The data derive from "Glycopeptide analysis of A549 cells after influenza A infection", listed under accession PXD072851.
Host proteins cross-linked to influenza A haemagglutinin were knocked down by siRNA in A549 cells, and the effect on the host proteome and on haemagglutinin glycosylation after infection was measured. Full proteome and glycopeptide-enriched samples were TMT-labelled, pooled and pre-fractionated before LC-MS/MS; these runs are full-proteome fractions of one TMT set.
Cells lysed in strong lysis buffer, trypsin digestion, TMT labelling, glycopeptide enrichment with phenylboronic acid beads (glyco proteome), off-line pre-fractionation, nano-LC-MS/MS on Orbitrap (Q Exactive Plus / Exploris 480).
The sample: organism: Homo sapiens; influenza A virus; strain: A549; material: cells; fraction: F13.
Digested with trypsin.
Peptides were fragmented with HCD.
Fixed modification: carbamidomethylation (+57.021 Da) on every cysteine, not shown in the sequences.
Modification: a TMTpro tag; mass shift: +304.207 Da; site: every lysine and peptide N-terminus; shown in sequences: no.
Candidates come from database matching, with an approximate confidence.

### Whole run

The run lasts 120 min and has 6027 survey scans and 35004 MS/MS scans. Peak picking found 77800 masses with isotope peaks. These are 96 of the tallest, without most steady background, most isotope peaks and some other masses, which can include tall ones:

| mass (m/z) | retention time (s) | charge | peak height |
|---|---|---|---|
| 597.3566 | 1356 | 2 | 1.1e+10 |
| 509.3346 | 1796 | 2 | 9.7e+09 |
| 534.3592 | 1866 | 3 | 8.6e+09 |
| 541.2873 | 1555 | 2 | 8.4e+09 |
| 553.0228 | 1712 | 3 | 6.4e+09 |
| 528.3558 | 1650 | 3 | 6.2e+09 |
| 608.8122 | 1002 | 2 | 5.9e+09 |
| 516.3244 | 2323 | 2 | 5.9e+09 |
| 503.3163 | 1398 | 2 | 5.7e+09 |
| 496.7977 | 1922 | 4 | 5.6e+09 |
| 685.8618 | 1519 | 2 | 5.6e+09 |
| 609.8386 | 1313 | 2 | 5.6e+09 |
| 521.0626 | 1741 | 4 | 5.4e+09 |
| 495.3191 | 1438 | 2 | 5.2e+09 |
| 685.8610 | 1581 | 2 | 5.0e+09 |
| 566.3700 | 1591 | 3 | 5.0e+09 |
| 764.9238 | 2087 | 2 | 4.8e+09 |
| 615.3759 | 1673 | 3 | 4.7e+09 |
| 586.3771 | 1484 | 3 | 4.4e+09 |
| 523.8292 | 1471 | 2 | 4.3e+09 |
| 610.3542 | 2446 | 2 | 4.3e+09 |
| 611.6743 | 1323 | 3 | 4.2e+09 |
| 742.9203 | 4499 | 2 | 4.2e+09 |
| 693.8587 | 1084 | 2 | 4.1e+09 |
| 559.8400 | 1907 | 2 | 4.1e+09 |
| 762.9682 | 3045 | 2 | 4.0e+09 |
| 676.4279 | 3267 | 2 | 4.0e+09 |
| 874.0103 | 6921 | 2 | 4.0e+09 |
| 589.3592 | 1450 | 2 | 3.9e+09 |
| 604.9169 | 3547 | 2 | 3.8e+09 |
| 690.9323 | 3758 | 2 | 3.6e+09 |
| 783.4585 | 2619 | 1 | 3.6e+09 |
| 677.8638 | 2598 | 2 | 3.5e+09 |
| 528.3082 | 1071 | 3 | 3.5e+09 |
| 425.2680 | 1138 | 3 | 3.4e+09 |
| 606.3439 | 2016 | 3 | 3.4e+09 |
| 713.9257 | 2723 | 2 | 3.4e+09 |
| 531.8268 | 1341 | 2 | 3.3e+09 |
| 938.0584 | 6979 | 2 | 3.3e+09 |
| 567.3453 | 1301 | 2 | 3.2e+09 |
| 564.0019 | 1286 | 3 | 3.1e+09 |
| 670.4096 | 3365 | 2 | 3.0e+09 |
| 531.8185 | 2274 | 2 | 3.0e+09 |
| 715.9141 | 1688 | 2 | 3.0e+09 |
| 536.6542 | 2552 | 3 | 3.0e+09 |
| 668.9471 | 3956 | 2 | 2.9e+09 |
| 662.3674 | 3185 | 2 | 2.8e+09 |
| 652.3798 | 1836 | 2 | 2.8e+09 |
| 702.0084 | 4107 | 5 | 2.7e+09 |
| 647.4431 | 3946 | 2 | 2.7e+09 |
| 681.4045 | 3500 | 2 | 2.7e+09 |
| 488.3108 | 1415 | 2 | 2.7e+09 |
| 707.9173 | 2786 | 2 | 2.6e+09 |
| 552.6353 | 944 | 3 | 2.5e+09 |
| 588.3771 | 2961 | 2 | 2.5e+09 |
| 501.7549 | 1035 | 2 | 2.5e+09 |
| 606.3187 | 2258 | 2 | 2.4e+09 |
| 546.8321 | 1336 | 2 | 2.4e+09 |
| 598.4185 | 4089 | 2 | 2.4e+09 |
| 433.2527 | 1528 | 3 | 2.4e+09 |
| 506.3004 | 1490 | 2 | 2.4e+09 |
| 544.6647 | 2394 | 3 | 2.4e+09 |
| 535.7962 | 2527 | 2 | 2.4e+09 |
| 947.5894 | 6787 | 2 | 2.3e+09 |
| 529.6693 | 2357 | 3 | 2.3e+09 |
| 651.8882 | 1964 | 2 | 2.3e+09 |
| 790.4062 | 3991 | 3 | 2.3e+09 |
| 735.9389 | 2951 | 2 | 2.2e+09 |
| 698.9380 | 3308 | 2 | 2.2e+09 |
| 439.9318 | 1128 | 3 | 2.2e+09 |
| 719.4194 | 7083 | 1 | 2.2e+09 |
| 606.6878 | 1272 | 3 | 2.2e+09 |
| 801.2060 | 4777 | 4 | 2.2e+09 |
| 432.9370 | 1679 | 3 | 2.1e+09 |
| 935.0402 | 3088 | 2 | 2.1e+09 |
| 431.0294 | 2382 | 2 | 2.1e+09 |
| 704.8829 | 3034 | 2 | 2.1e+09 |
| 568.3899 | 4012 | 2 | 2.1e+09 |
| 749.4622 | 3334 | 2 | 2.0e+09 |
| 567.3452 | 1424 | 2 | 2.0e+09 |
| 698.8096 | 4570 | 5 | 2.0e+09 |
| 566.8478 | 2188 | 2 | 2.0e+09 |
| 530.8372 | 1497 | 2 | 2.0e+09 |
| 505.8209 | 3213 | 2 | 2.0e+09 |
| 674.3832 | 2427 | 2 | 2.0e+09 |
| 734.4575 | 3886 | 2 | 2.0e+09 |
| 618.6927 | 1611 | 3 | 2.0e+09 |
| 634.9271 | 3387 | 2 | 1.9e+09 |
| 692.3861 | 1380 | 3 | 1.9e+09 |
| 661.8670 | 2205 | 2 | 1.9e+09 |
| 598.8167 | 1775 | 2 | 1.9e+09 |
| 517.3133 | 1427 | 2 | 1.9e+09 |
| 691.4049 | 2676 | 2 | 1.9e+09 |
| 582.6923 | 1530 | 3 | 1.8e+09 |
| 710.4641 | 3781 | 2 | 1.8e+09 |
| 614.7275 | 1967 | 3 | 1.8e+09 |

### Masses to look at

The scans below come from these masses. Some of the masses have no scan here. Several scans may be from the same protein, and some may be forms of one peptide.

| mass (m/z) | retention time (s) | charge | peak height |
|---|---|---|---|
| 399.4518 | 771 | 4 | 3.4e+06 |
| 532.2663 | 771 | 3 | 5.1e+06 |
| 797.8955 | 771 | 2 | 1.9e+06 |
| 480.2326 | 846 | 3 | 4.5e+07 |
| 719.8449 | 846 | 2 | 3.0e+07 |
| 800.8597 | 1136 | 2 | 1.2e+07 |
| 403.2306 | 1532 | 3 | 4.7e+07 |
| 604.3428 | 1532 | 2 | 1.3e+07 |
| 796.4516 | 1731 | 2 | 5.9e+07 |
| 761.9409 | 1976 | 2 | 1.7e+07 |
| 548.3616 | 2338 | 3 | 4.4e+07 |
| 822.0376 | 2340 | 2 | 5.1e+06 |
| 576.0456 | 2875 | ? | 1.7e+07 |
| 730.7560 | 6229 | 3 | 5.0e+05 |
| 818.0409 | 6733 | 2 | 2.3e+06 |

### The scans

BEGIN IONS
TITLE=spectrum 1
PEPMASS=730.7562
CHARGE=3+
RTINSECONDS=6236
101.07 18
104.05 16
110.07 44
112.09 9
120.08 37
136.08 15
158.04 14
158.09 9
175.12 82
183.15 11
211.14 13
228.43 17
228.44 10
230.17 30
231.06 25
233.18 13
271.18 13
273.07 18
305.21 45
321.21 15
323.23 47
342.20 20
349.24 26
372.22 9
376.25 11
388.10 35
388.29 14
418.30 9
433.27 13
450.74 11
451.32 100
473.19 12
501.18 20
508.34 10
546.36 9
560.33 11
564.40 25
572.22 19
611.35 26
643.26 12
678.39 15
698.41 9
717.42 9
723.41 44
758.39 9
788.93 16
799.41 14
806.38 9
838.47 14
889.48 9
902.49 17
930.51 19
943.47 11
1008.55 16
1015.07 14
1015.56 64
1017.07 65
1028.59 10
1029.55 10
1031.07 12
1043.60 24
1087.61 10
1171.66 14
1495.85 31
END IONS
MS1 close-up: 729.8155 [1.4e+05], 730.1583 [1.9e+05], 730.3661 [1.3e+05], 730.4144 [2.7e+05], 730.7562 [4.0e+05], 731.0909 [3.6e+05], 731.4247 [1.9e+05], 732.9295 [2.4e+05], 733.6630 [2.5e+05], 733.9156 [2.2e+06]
First choice: SFRPNLQLANMVQVIR (0.99)
Source protein: E3 ubiquitin-protein ligase TRIM41 (TRIM41, Q8WV44)
Interpreted peaks: {"175.12": "y1", "930.51": "y8", "1043.60": "y9", "1171.66": "y10", "1495.85": "y13", "723.41": "b10^2", "788.93": "b11^2", "838.47": "b12^2", "902.49": "b13^2", "1008.55": "b15^2", "158.09": "y1-17", "271.18": "y2-17", "678.39": "b3-17", "889.48": "b5-17", "101.07": "immonium Q", "104.05": "immonium M", "112.09": "immonium R-17", "120.08": "immonium F", "305.21": "tag ion"}

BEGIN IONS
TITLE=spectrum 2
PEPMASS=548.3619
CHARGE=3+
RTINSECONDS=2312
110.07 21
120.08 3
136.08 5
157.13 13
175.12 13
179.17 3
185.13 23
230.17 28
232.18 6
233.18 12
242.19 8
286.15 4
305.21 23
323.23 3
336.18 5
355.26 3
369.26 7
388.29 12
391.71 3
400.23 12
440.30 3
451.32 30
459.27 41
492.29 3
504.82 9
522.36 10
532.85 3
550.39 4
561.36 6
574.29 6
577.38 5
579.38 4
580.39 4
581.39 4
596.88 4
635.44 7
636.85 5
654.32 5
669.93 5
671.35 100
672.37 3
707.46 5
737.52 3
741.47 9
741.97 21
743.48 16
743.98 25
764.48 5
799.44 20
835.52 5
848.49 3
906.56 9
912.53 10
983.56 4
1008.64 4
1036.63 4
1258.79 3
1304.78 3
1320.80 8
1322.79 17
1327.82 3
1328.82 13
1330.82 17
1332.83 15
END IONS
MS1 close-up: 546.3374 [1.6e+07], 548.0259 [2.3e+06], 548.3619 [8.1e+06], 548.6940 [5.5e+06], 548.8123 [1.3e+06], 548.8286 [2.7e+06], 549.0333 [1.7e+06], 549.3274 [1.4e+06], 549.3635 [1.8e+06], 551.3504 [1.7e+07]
First choice: KAAELAK (0.90)
Source protein: NADH dehydrogenase [ubiquinone] 1 beta subcomplex subunit 7 (NDUFB7, P17568)
Interpreted peaks: {"451.32": "y1", "522.36": "y2", "635.44": "y3", "764.48": "y4", "835.52": "y5", "906.56": "y6", "737.52": "b1", "369.26": "b1^2", "440.30": "b3^2", "1008.64": "b4", "504.82": "b4^2", "561.36": "b5^2", "596.88": "b6^2", "305.21": "tag ion"}

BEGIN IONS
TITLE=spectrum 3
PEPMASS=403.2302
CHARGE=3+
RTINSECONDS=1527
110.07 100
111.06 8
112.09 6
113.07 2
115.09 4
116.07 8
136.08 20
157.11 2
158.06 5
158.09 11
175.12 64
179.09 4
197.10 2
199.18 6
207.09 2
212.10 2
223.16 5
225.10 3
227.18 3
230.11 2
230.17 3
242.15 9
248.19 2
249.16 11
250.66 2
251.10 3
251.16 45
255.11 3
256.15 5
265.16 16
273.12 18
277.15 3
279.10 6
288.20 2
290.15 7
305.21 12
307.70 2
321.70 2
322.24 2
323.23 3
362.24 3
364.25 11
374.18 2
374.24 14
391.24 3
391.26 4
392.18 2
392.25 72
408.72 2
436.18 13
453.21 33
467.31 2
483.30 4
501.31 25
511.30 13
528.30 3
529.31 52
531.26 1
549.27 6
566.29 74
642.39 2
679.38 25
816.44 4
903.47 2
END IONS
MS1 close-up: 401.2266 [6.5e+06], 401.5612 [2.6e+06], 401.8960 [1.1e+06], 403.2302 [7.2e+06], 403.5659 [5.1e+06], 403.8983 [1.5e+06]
First choice: SHILYDR (0.99)
Source protein: ATPase WRNIP1 (WRNIP1, Q96S55)
Interpreted peaks: {"175.12": "y1", "290.15": "y2", "453.21": "y3", "566.29": "y4", "679.38": "y5", "816.44": "y6", "408.72": "y6^2", "392.25": "b1", "529.31": "b2", "265.16": "b2^2", "642.39": "b3", "321.70": "b3^2", "157.11": "y1-18", "158.09": "y1-17", "273.12": "y2-17", "436.18": "y3-17", "549.27": "y4-17", "511.30": "b2-18", "256.15": "b2-18^2", "364.25": "a1", "501.31": "a2", "199.18": "internal IL-28", "227.18": "internal IL", "249.16": "internal LY-28", "251.10": "internal YD-28", "277.15": "internal LY", "279.10": "internal YD", "392.18": "internal LYD", "110.07": "immonium H", "112.09": "immonium R-17", "136.08": "immonium Y", "305.21": "tag ion"}

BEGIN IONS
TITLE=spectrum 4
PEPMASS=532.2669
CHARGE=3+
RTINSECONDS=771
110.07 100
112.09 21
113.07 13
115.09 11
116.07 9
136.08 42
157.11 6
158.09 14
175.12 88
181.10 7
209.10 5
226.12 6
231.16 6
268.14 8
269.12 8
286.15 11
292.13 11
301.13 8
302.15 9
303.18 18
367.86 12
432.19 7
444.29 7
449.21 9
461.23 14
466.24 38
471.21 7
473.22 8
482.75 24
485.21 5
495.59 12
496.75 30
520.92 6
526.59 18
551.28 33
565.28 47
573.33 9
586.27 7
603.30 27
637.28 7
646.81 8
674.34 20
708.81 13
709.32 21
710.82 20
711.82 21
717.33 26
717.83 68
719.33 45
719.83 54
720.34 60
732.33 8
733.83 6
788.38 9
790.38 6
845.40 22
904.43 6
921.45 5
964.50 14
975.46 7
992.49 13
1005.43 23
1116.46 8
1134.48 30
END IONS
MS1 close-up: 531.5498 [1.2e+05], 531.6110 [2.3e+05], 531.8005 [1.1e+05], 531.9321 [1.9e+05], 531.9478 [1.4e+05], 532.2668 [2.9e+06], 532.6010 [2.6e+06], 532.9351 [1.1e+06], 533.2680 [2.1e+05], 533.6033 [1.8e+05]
First choice: RECGNAHYQR (0.99)
Source protein: Peptidyl-prolyl cis-trans isomerase FKBP8 (FKBP8, Q14318)
Interpreted peaks: {"175.12": "y1", "303.18": "y2", "466.24": "y3", "603.30": "y4", "302.15": "y4^2", "674.34": "y5", "788.38": "y6", "845.40": "y7", "1005.43": "y8", "1134.48": "y9", "231.16": "b1^2", "921.45": "b5", "461.23": "b5^2", "992.49": "b6", "496.75": "b6^2", "565.28": "b7^2", "646.81": "b8^2", "157.11": "y1-18", "158.09": "y1-17", "286.15": "y2-17", "449.21": "y3-17", "586.27": "y4-17", "1116.46": "y9-18", "573.33": "b2-17", "790.38": "b4-17", "904.43": "b5-17", "975.46": "b6-17", "964.50": "a6", "526.59": "prec-17^3", "209.10": "internal AH", "292.13": "internal YQ", "301.13": "internal HY", "110.07": "immonium H", "112.09": "immonium R-17", "136.08": "immonium Y"}

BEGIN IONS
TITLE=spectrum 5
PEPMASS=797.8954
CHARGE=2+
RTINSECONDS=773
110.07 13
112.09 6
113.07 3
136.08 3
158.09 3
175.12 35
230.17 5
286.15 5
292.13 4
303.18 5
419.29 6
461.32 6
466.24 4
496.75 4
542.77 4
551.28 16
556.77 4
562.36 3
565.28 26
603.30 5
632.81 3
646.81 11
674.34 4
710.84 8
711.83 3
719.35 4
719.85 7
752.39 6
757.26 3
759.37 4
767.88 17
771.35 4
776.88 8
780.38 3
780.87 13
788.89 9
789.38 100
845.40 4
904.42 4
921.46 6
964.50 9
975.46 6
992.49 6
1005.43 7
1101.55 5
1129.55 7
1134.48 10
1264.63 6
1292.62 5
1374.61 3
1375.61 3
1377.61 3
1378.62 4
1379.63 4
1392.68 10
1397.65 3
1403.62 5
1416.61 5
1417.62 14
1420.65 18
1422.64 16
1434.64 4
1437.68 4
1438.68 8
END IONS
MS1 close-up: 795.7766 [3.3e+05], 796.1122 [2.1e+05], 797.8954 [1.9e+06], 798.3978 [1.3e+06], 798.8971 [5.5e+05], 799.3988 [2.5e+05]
Same neutral mass as scan 4, in a different charge state and at about the same time. Shared peaks include that scan's y1, y2, y3, y4, y5, y7, y8 and y9.
First choice: RECGNAHYQR (0.99)
Source protein: Peptidyl-prolyl cis-trans isomerase FKBP8 (FKBP8, Q14318)
Interpreted peaks: {"175.12": "y1", "303.18": "y2", "466.24": "y3", "603.30": "y4", "674.34": "y5", "845.40": "y7", "1005.43": "y8", "1134.48": "y9", "461.32": "b1", "921.46": "b5", "992.49": "b6", "496.75": "b6^2", "1129.55": "b7", "565.28": "b7^2", "1292.62": "b8", "646.81": "b8^2", "710.84": "b9^2", "158.09": "y1-17", "286.15": "y2-17", "771.35": "y6-17", "904.42": "b5-17", "975.46": "b6-17", "556.77": "b7-17^2", "562.36": "a2", "964.50": "a6", "1101.55": "a7", "788.89": "prec-18^2", "789.38": "prec-17^2", "292.13": "internal YQ", "110.07": "immonium H", "112.09": "immonium R-17", "136.08": "immonium Y"}

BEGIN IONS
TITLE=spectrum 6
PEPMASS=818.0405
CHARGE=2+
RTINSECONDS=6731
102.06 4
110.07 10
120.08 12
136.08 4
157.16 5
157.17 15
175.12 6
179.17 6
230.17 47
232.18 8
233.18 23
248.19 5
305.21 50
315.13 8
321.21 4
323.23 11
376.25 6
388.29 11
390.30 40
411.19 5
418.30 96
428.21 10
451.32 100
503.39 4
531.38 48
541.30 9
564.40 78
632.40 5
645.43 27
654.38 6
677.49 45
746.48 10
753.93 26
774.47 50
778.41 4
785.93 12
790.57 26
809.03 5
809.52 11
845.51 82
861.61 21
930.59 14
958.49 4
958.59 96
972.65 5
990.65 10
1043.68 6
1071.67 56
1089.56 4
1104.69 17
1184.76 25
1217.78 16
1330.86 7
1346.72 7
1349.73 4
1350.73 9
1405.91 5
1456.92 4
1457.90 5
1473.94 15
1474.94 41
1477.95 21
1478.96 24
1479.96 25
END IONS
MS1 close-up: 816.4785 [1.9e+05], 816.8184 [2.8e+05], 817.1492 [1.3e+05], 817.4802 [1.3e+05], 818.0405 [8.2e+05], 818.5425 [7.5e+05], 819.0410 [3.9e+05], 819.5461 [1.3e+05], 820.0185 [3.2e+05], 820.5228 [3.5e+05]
First choice: LLNEALILK (0.99)
Source protein: Methionyl-tRNA formyltransferase, mitochondrial (MTFMT, Q96DP5)
Interpreted peaks: {"451.32": "y1", "564.40": "y2", "677.49": "y3", "790.57": "y4", "861.61": "y5", "990.65": "y6", "1104.69": "y7", "1217.78": "y8", "418.30": "b1", "531.38": "b2", "645.43": "b3", "774.47": "b4", "845.51": "b5", "958.59": "b6", "1071.67": "b7", "1184.76": "b8", "972.65": "y6-18", "390.30": "a1", "503.39": "a2", "746.48": "a4", "930.59": "a6", "1043.68": "a7", "809.03": "prec-18^2", "809.52": "prec-17^2", "315.13": "internal NEA", "428.21": "internal LNEA", "102.06": "immonium E", "305.21": "tag ion"}

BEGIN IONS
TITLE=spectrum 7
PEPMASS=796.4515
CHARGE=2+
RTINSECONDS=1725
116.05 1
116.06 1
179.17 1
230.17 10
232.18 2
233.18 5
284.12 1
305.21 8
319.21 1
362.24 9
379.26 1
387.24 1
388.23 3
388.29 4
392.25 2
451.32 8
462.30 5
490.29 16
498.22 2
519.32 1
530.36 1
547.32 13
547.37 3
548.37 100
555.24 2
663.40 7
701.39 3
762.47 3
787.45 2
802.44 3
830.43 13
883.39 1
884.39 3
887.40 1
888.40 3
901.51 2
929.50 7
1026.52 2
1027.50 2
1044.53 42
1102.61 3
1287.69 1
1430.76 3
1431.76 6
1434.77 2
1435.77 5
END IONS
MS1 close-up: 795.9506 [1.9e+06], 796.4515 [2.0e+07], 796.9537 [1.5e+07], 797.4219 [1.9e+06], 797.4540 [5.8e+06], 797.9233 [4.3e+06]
First choice: GQGPGEVDPK (0.99)
Source protein: NADH dehydrogenase [ubiquinone] 1 beta subcomplex subunit 7 (NDUFB7, P17568)
Interpreted peaks: {"451.32": "y1", "548.37": "y2", "663.40": "y3", "762.47": "y4", "1102.61": "y8", "362.24": "b1", "490.29": "b2", "547.32": "b3", "701.39": "b5", "830.43": "b6", "929.50": "b7", "1044.53": "b8", "530.36": "y2-18", "1026.52": "b8-18", "1027.50": "b8-17", "462.30": "a2", "519.32": "a3", "802.44": "a6", "901.51": "a7", "787.45": "prec-18^2", "284.12": "internal PGE", "498.22": "internal PGEVD", "305.21": "tag ion"}

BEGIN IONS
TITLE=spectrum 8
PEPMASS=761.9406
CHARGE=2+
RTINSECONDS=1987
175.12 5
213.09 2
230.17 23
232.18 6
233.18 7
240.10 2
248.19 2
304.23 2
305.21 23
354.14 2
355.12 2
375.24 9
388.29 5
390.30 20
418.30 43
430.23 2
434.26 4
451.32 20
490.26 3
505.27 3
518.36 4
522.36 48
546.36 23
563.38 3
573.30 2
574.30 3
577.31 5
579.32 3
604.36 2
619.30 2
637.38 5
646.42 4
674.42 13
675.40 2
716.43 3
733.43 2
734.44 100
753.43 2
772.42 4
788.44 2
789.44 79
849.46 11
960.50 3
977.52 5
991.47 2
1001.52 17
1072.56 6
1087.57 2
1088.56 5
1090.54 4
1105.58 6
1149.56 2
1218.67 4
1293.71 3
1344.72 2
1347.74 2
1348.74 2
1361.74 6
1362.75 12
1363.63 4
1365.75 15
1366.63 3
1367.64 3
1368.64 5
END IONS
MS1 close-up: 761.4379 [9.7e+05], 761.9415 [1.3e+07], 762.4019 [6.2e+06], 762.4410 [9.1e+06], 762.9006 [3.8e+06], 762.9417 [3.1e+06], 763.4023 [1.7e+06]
First choice: LQQDPDAK (0.99)
Source protein: S-adenosylmethionine synthase isoform type-2 (MAT2A, P31153)
Interpreted peaks: {"451.32": "y1", "522.36": "y2", "637.38": "y3", "734.44": "y4", "849.46": "y5", "977.52": "y6", "1105.58": "y7", "418.30": "b1", "546.36": "b2", "674.42": "b3", "789.44": "b4", "1001.52": "b6", "1072.56": "b7", "716.43": "y4-18", "960.50": "y6-17", "1087.57": "y7-18", "1088.56": "y7-17", "772.42": "b4-17", "390.30": "a1", "518.36": "a2", "646.42": "a3", "753.43": "prec-17^2", "213.09": "internal DP", "305.21": "tag ion"}

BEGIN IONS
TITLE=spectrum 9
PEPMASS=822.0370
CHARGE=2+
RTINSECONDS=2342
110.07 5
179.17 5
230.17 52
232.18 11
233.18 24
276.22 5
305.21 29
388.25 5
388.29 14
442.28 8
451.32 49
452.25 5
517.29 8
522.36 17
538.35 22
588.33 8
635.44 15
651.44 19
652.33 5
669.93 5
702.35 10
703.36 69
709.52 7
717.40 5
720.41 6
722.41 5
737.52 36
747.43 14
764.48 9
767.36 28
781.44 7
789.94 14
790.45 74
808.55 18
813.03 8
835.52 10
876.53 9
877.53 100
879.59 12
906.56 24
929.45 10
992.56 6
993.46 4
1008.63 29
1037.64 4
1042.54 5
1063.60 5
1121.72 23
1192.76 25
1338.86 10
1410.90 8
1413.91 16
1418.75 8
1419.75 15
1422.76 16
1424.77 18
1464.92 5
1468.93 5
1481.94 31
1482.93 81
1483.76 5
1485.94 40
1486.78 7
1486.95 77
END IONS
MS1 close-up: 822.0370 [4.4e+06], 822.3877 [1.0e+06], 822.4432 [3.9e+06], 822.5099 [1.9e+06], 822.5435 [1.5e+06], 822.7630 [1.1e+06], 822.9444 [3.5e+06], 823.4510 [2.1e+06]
Same neutral mass as scan 2, in a different charge state. Recurring here: that scan's b1, b4, y1, y2, y3, y4, y5 and y6.
First choice: KAAELAK (0.99)
Source protein: NADH dehydrogenase [ubiquinone] 1 beta subcomplex subunit 7 (NDUFB7, P17568)
Interpreted peaks: {"451.32": "y1", "522.36": "y2", "635.44": "y3", "764.48": "y4", "835.52": "y5", "906.56": "y6", "737.52": "b1", "808.55": "b2", "879.59": "b3", "1008.63": "b4", "1121.72": "b5", "1192.76": "b6", "709.52": "a1", "813.03": "prec-18^2", "305.21": "tag ion"}
Apparently also in the isolation window: M(ox)EADPELSK, 2+, precursor 822.44. Ions: y2 538.35, y3 651.44, b3 652.33, b4 767.36, y5 877.53, y6 992.56, b6 993.46, y7 1063.60

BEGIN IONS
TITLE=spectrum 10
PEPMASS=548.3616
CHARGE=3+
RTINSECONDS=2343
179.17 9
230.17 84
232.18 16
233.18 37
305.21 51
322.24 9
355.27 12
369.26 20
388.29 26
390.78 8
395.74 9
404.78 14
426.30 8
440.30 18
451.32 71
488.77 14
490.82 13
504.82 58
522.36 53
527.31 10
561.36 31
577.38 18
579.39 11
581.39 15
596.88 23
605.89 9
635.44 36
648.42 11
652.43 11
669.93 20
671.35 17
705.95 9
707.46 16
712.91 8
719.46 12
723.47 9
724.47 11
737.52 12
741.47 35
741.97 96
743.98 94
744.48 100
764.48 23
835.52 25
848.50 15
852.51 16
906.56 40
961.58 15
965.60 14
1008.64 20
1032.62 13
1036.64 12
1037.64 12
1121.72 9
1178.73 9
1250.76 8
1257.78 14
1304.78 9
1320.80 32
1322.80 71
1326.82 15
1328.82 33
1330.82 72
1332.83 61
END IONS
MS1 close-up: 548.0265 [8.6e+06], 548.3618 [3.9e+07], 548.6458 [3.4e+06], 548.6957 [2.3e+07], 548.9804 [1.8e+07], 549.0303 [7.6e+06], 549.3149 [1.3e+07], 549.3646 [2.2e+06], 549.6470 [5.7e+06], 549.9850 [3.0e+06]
The same precursor as scan 2. Shared peaks include scan 2's b5^2, b6^2, y1, y2, y3, y4, y5 and y6.
First choice: KAAELAK (0.99)
Source protein: NADH dehydrogenase [ubiquinone] 1 beta subcomplex subunit 7 (NDUFB7, P17568)
Interpreted peaks: {"451.32": "y1", "522.36": "y2", "635.44": "y3", "764.48": "y4", "835.52": "y5", "906.56": "y6", "737.52": "b1", "369.26": "b1^2", "404.78": "b2^2", "440.30": "b3^2", "1008.64": "b4", "504.82": "b4^2", "1121.72": "b5", "561.36": "b5^2", "596.88": "b6^2", "305.21": "tag ion"}

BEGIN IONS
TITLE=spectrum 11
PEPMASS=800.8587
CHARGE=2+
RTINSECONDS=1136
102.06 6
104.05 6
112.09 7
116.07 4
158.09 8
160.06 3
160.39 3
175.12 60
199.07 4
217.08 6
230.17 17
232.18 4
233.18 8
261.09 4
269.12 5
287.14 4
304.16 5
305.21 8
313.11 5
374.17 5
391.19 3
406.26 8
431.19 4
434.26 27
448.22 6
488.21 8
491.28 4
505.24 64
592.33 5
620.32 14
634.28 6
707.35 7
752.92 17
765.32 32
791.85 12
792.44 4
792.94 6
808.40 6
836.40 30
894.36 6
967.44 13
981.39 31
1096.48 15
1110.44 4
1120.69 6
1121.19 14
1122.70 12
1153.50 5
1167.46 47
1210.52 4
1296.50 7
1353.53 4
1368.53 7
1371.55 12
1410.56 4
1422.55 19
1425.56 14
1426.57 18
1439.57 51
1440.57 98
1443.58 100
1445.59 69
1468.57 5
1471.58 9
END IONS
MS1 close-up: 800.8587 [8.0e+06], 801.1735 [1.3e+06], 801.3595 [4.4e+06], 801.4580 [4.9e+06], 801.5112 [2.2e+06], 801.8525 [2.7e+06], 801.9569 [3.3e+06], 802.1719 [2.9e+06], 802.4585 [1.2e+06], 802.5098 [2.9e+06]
First choice: EGESEMEGGSER (0.99)
Source protein: Transcription elongation factor A protein-like 4 (TCEAL4, Q96EI5)
Interpreted peaks: {"175.12": "y1", "304.16": "y2", "391.19": "y3", "448.22": "y4", "505.24": "y5", "634.28": "y6", "765.32": "y7", "894.36": "y8", "981.39": "y9", "1110.44": "y10", "1167.46": "y11", "434.26": "b1", "491.28": "b2", "620.32": "b3", "707.35": "b4", "836.40": "b5", "967.44": "b6", "1096.48": "b7", "1153.50": "b8", "1210.52": "b9", "158.09": "y1-17", "287.14": "y2-17", "374.17": "y3-17", "431.19": "y4-17", "488.21": "y5-17", "406.26": "a1", "592.33": "a3", "808.40": "a5", "791.85": "prec-18^2", "199.07": "internal ES-18", "217.08": "internal ES", "261.09": "internal EM", "102.06": "immonium E", "104.05": "immonium M", "112.09": "immonium R-17", "305.21": "tag ion"}

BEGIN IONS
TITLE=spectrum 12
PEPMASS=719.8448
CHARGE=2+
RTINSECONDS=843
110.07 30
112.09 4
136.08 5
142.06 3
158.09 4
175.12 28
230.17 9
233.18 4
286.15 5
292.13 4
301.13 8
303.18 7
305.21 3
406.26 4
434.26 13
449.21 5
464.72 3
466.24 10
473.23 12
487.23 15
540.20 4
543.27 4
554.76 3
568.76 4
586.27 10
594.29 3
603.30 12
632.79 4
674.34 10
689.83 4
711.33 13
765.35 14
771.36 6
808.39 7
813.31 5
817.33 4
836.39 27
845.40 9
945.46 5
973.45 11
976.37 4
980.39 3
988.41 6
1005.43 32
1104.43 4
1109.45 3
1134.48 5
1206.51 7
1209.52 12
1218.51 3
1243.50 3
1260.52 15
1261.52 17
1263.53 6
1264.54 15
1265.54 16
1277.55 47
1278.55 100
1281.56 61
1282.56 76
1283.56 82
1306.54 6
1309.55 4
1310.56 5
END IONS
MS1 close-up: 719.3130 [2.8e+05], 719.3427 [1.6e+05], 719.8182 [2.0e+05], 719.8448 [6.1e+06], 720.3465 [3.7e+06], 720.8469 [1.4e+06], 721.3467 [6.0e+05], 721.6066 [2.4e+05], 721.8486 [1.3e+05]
Relative to scan 5, the neutral mass is about 156.10 Da lighter. Recurring here: that scan's y1, y2, y3, y4, y5, y7 and y8. Moved by the same mass, divided by the ion's charge: scan 5's b5 to 765.35 (b4 here), b6 to 836.39 (b5 here), b7 to 973.45 (b6 here), b7^2 to 487.23 (b6^2 here), b8^2 to 568.76 (b7^2 here).
First choice: ECGNAHYQR (0.99)
Source protein: Peptidyl-prolyl cis-trans isomerase FKBP8 (FKBP8, Q14318)
Interpreted peaks: {"175.12": "y1", "303.18": "y2", "466.24": "y3", "603.30": "y4", "674.34": "y5", "845.40": "y7", "1005.43": "y8", "434.26": "b1", "594.29": "b2", "765.35": "b4", "836.39": "b5", "973.45": "b6", "487.23": "b6^2", "568.76": "b7^2", "632.79": "b8^2", "158.09": "y1-17", "286.15": "y2-17", "449.21": "y3-17", "586.27": "y4-17", "771.36": "y6-17", "988.41": "y8-17", "406.26": "a1", "808.39": "a5", "711.33": "prec-17^2", "110.07": "immonium H", "112.09": "immonium R-17", "136.08": "immonium Y", "305.21": "tag ion"}

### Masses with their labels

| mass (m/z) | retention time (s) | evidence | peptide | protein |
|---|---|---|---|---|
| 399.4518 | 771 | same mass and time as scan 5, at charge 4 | RECGNAHYQR | FKBP8 |
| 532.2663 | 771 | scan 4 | RECGNAHYQR | FKBP8 |
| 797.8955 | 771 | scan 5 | RECGNAHYQR | FKBP8 |
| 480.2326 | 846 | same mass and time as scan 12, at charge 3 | ECGNAHYQR | FKBP8 |
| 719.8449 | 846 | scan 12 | ECGNAHYQR | FKBP8 |
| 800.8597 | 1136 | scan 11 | EGESEMEGGSER | TCEAL4 |
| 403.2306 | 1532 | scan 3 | SHILYDR | WRNIP1 |
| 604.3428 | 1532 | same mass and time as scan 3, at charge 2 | SHILYDR | WRNIP1 |
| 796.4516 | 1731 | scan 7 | GQGPGEVDPK | NDUFB7 |
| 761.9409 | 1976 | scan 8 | LQQDPDAK | MAT2A |
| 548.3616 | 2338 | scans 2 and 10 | KAAELAK | NDUFB7 |
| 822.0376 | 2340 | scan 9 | KAAELAK | NDUFB7 |
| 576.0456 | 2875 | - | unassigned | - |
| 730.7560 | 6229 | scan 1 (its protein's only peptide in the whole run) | SFRPNLQLANMVQVIR | TRIM41 (rests on one peptide) |
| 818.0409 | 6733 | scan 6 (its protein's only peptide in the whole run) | LLNEALILK | MTFMT (rests on one peptide) |

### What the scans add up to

- Scans 2, 7, 9 and 10: 2 peptides of NADH dehydrogenase [ubiquinone] 1 beta subcomplex subunit 7 (NDUFB7, P17568). These scans cover residues 118-134 of its 137 residues.
- Scans 4, 5 and 12: 2 peptides of Peptidyl-prolyl cis-trans isomerase FKBP8 (FKBP8, Q14318). These scans cover residues 225-234 of its 412 residues.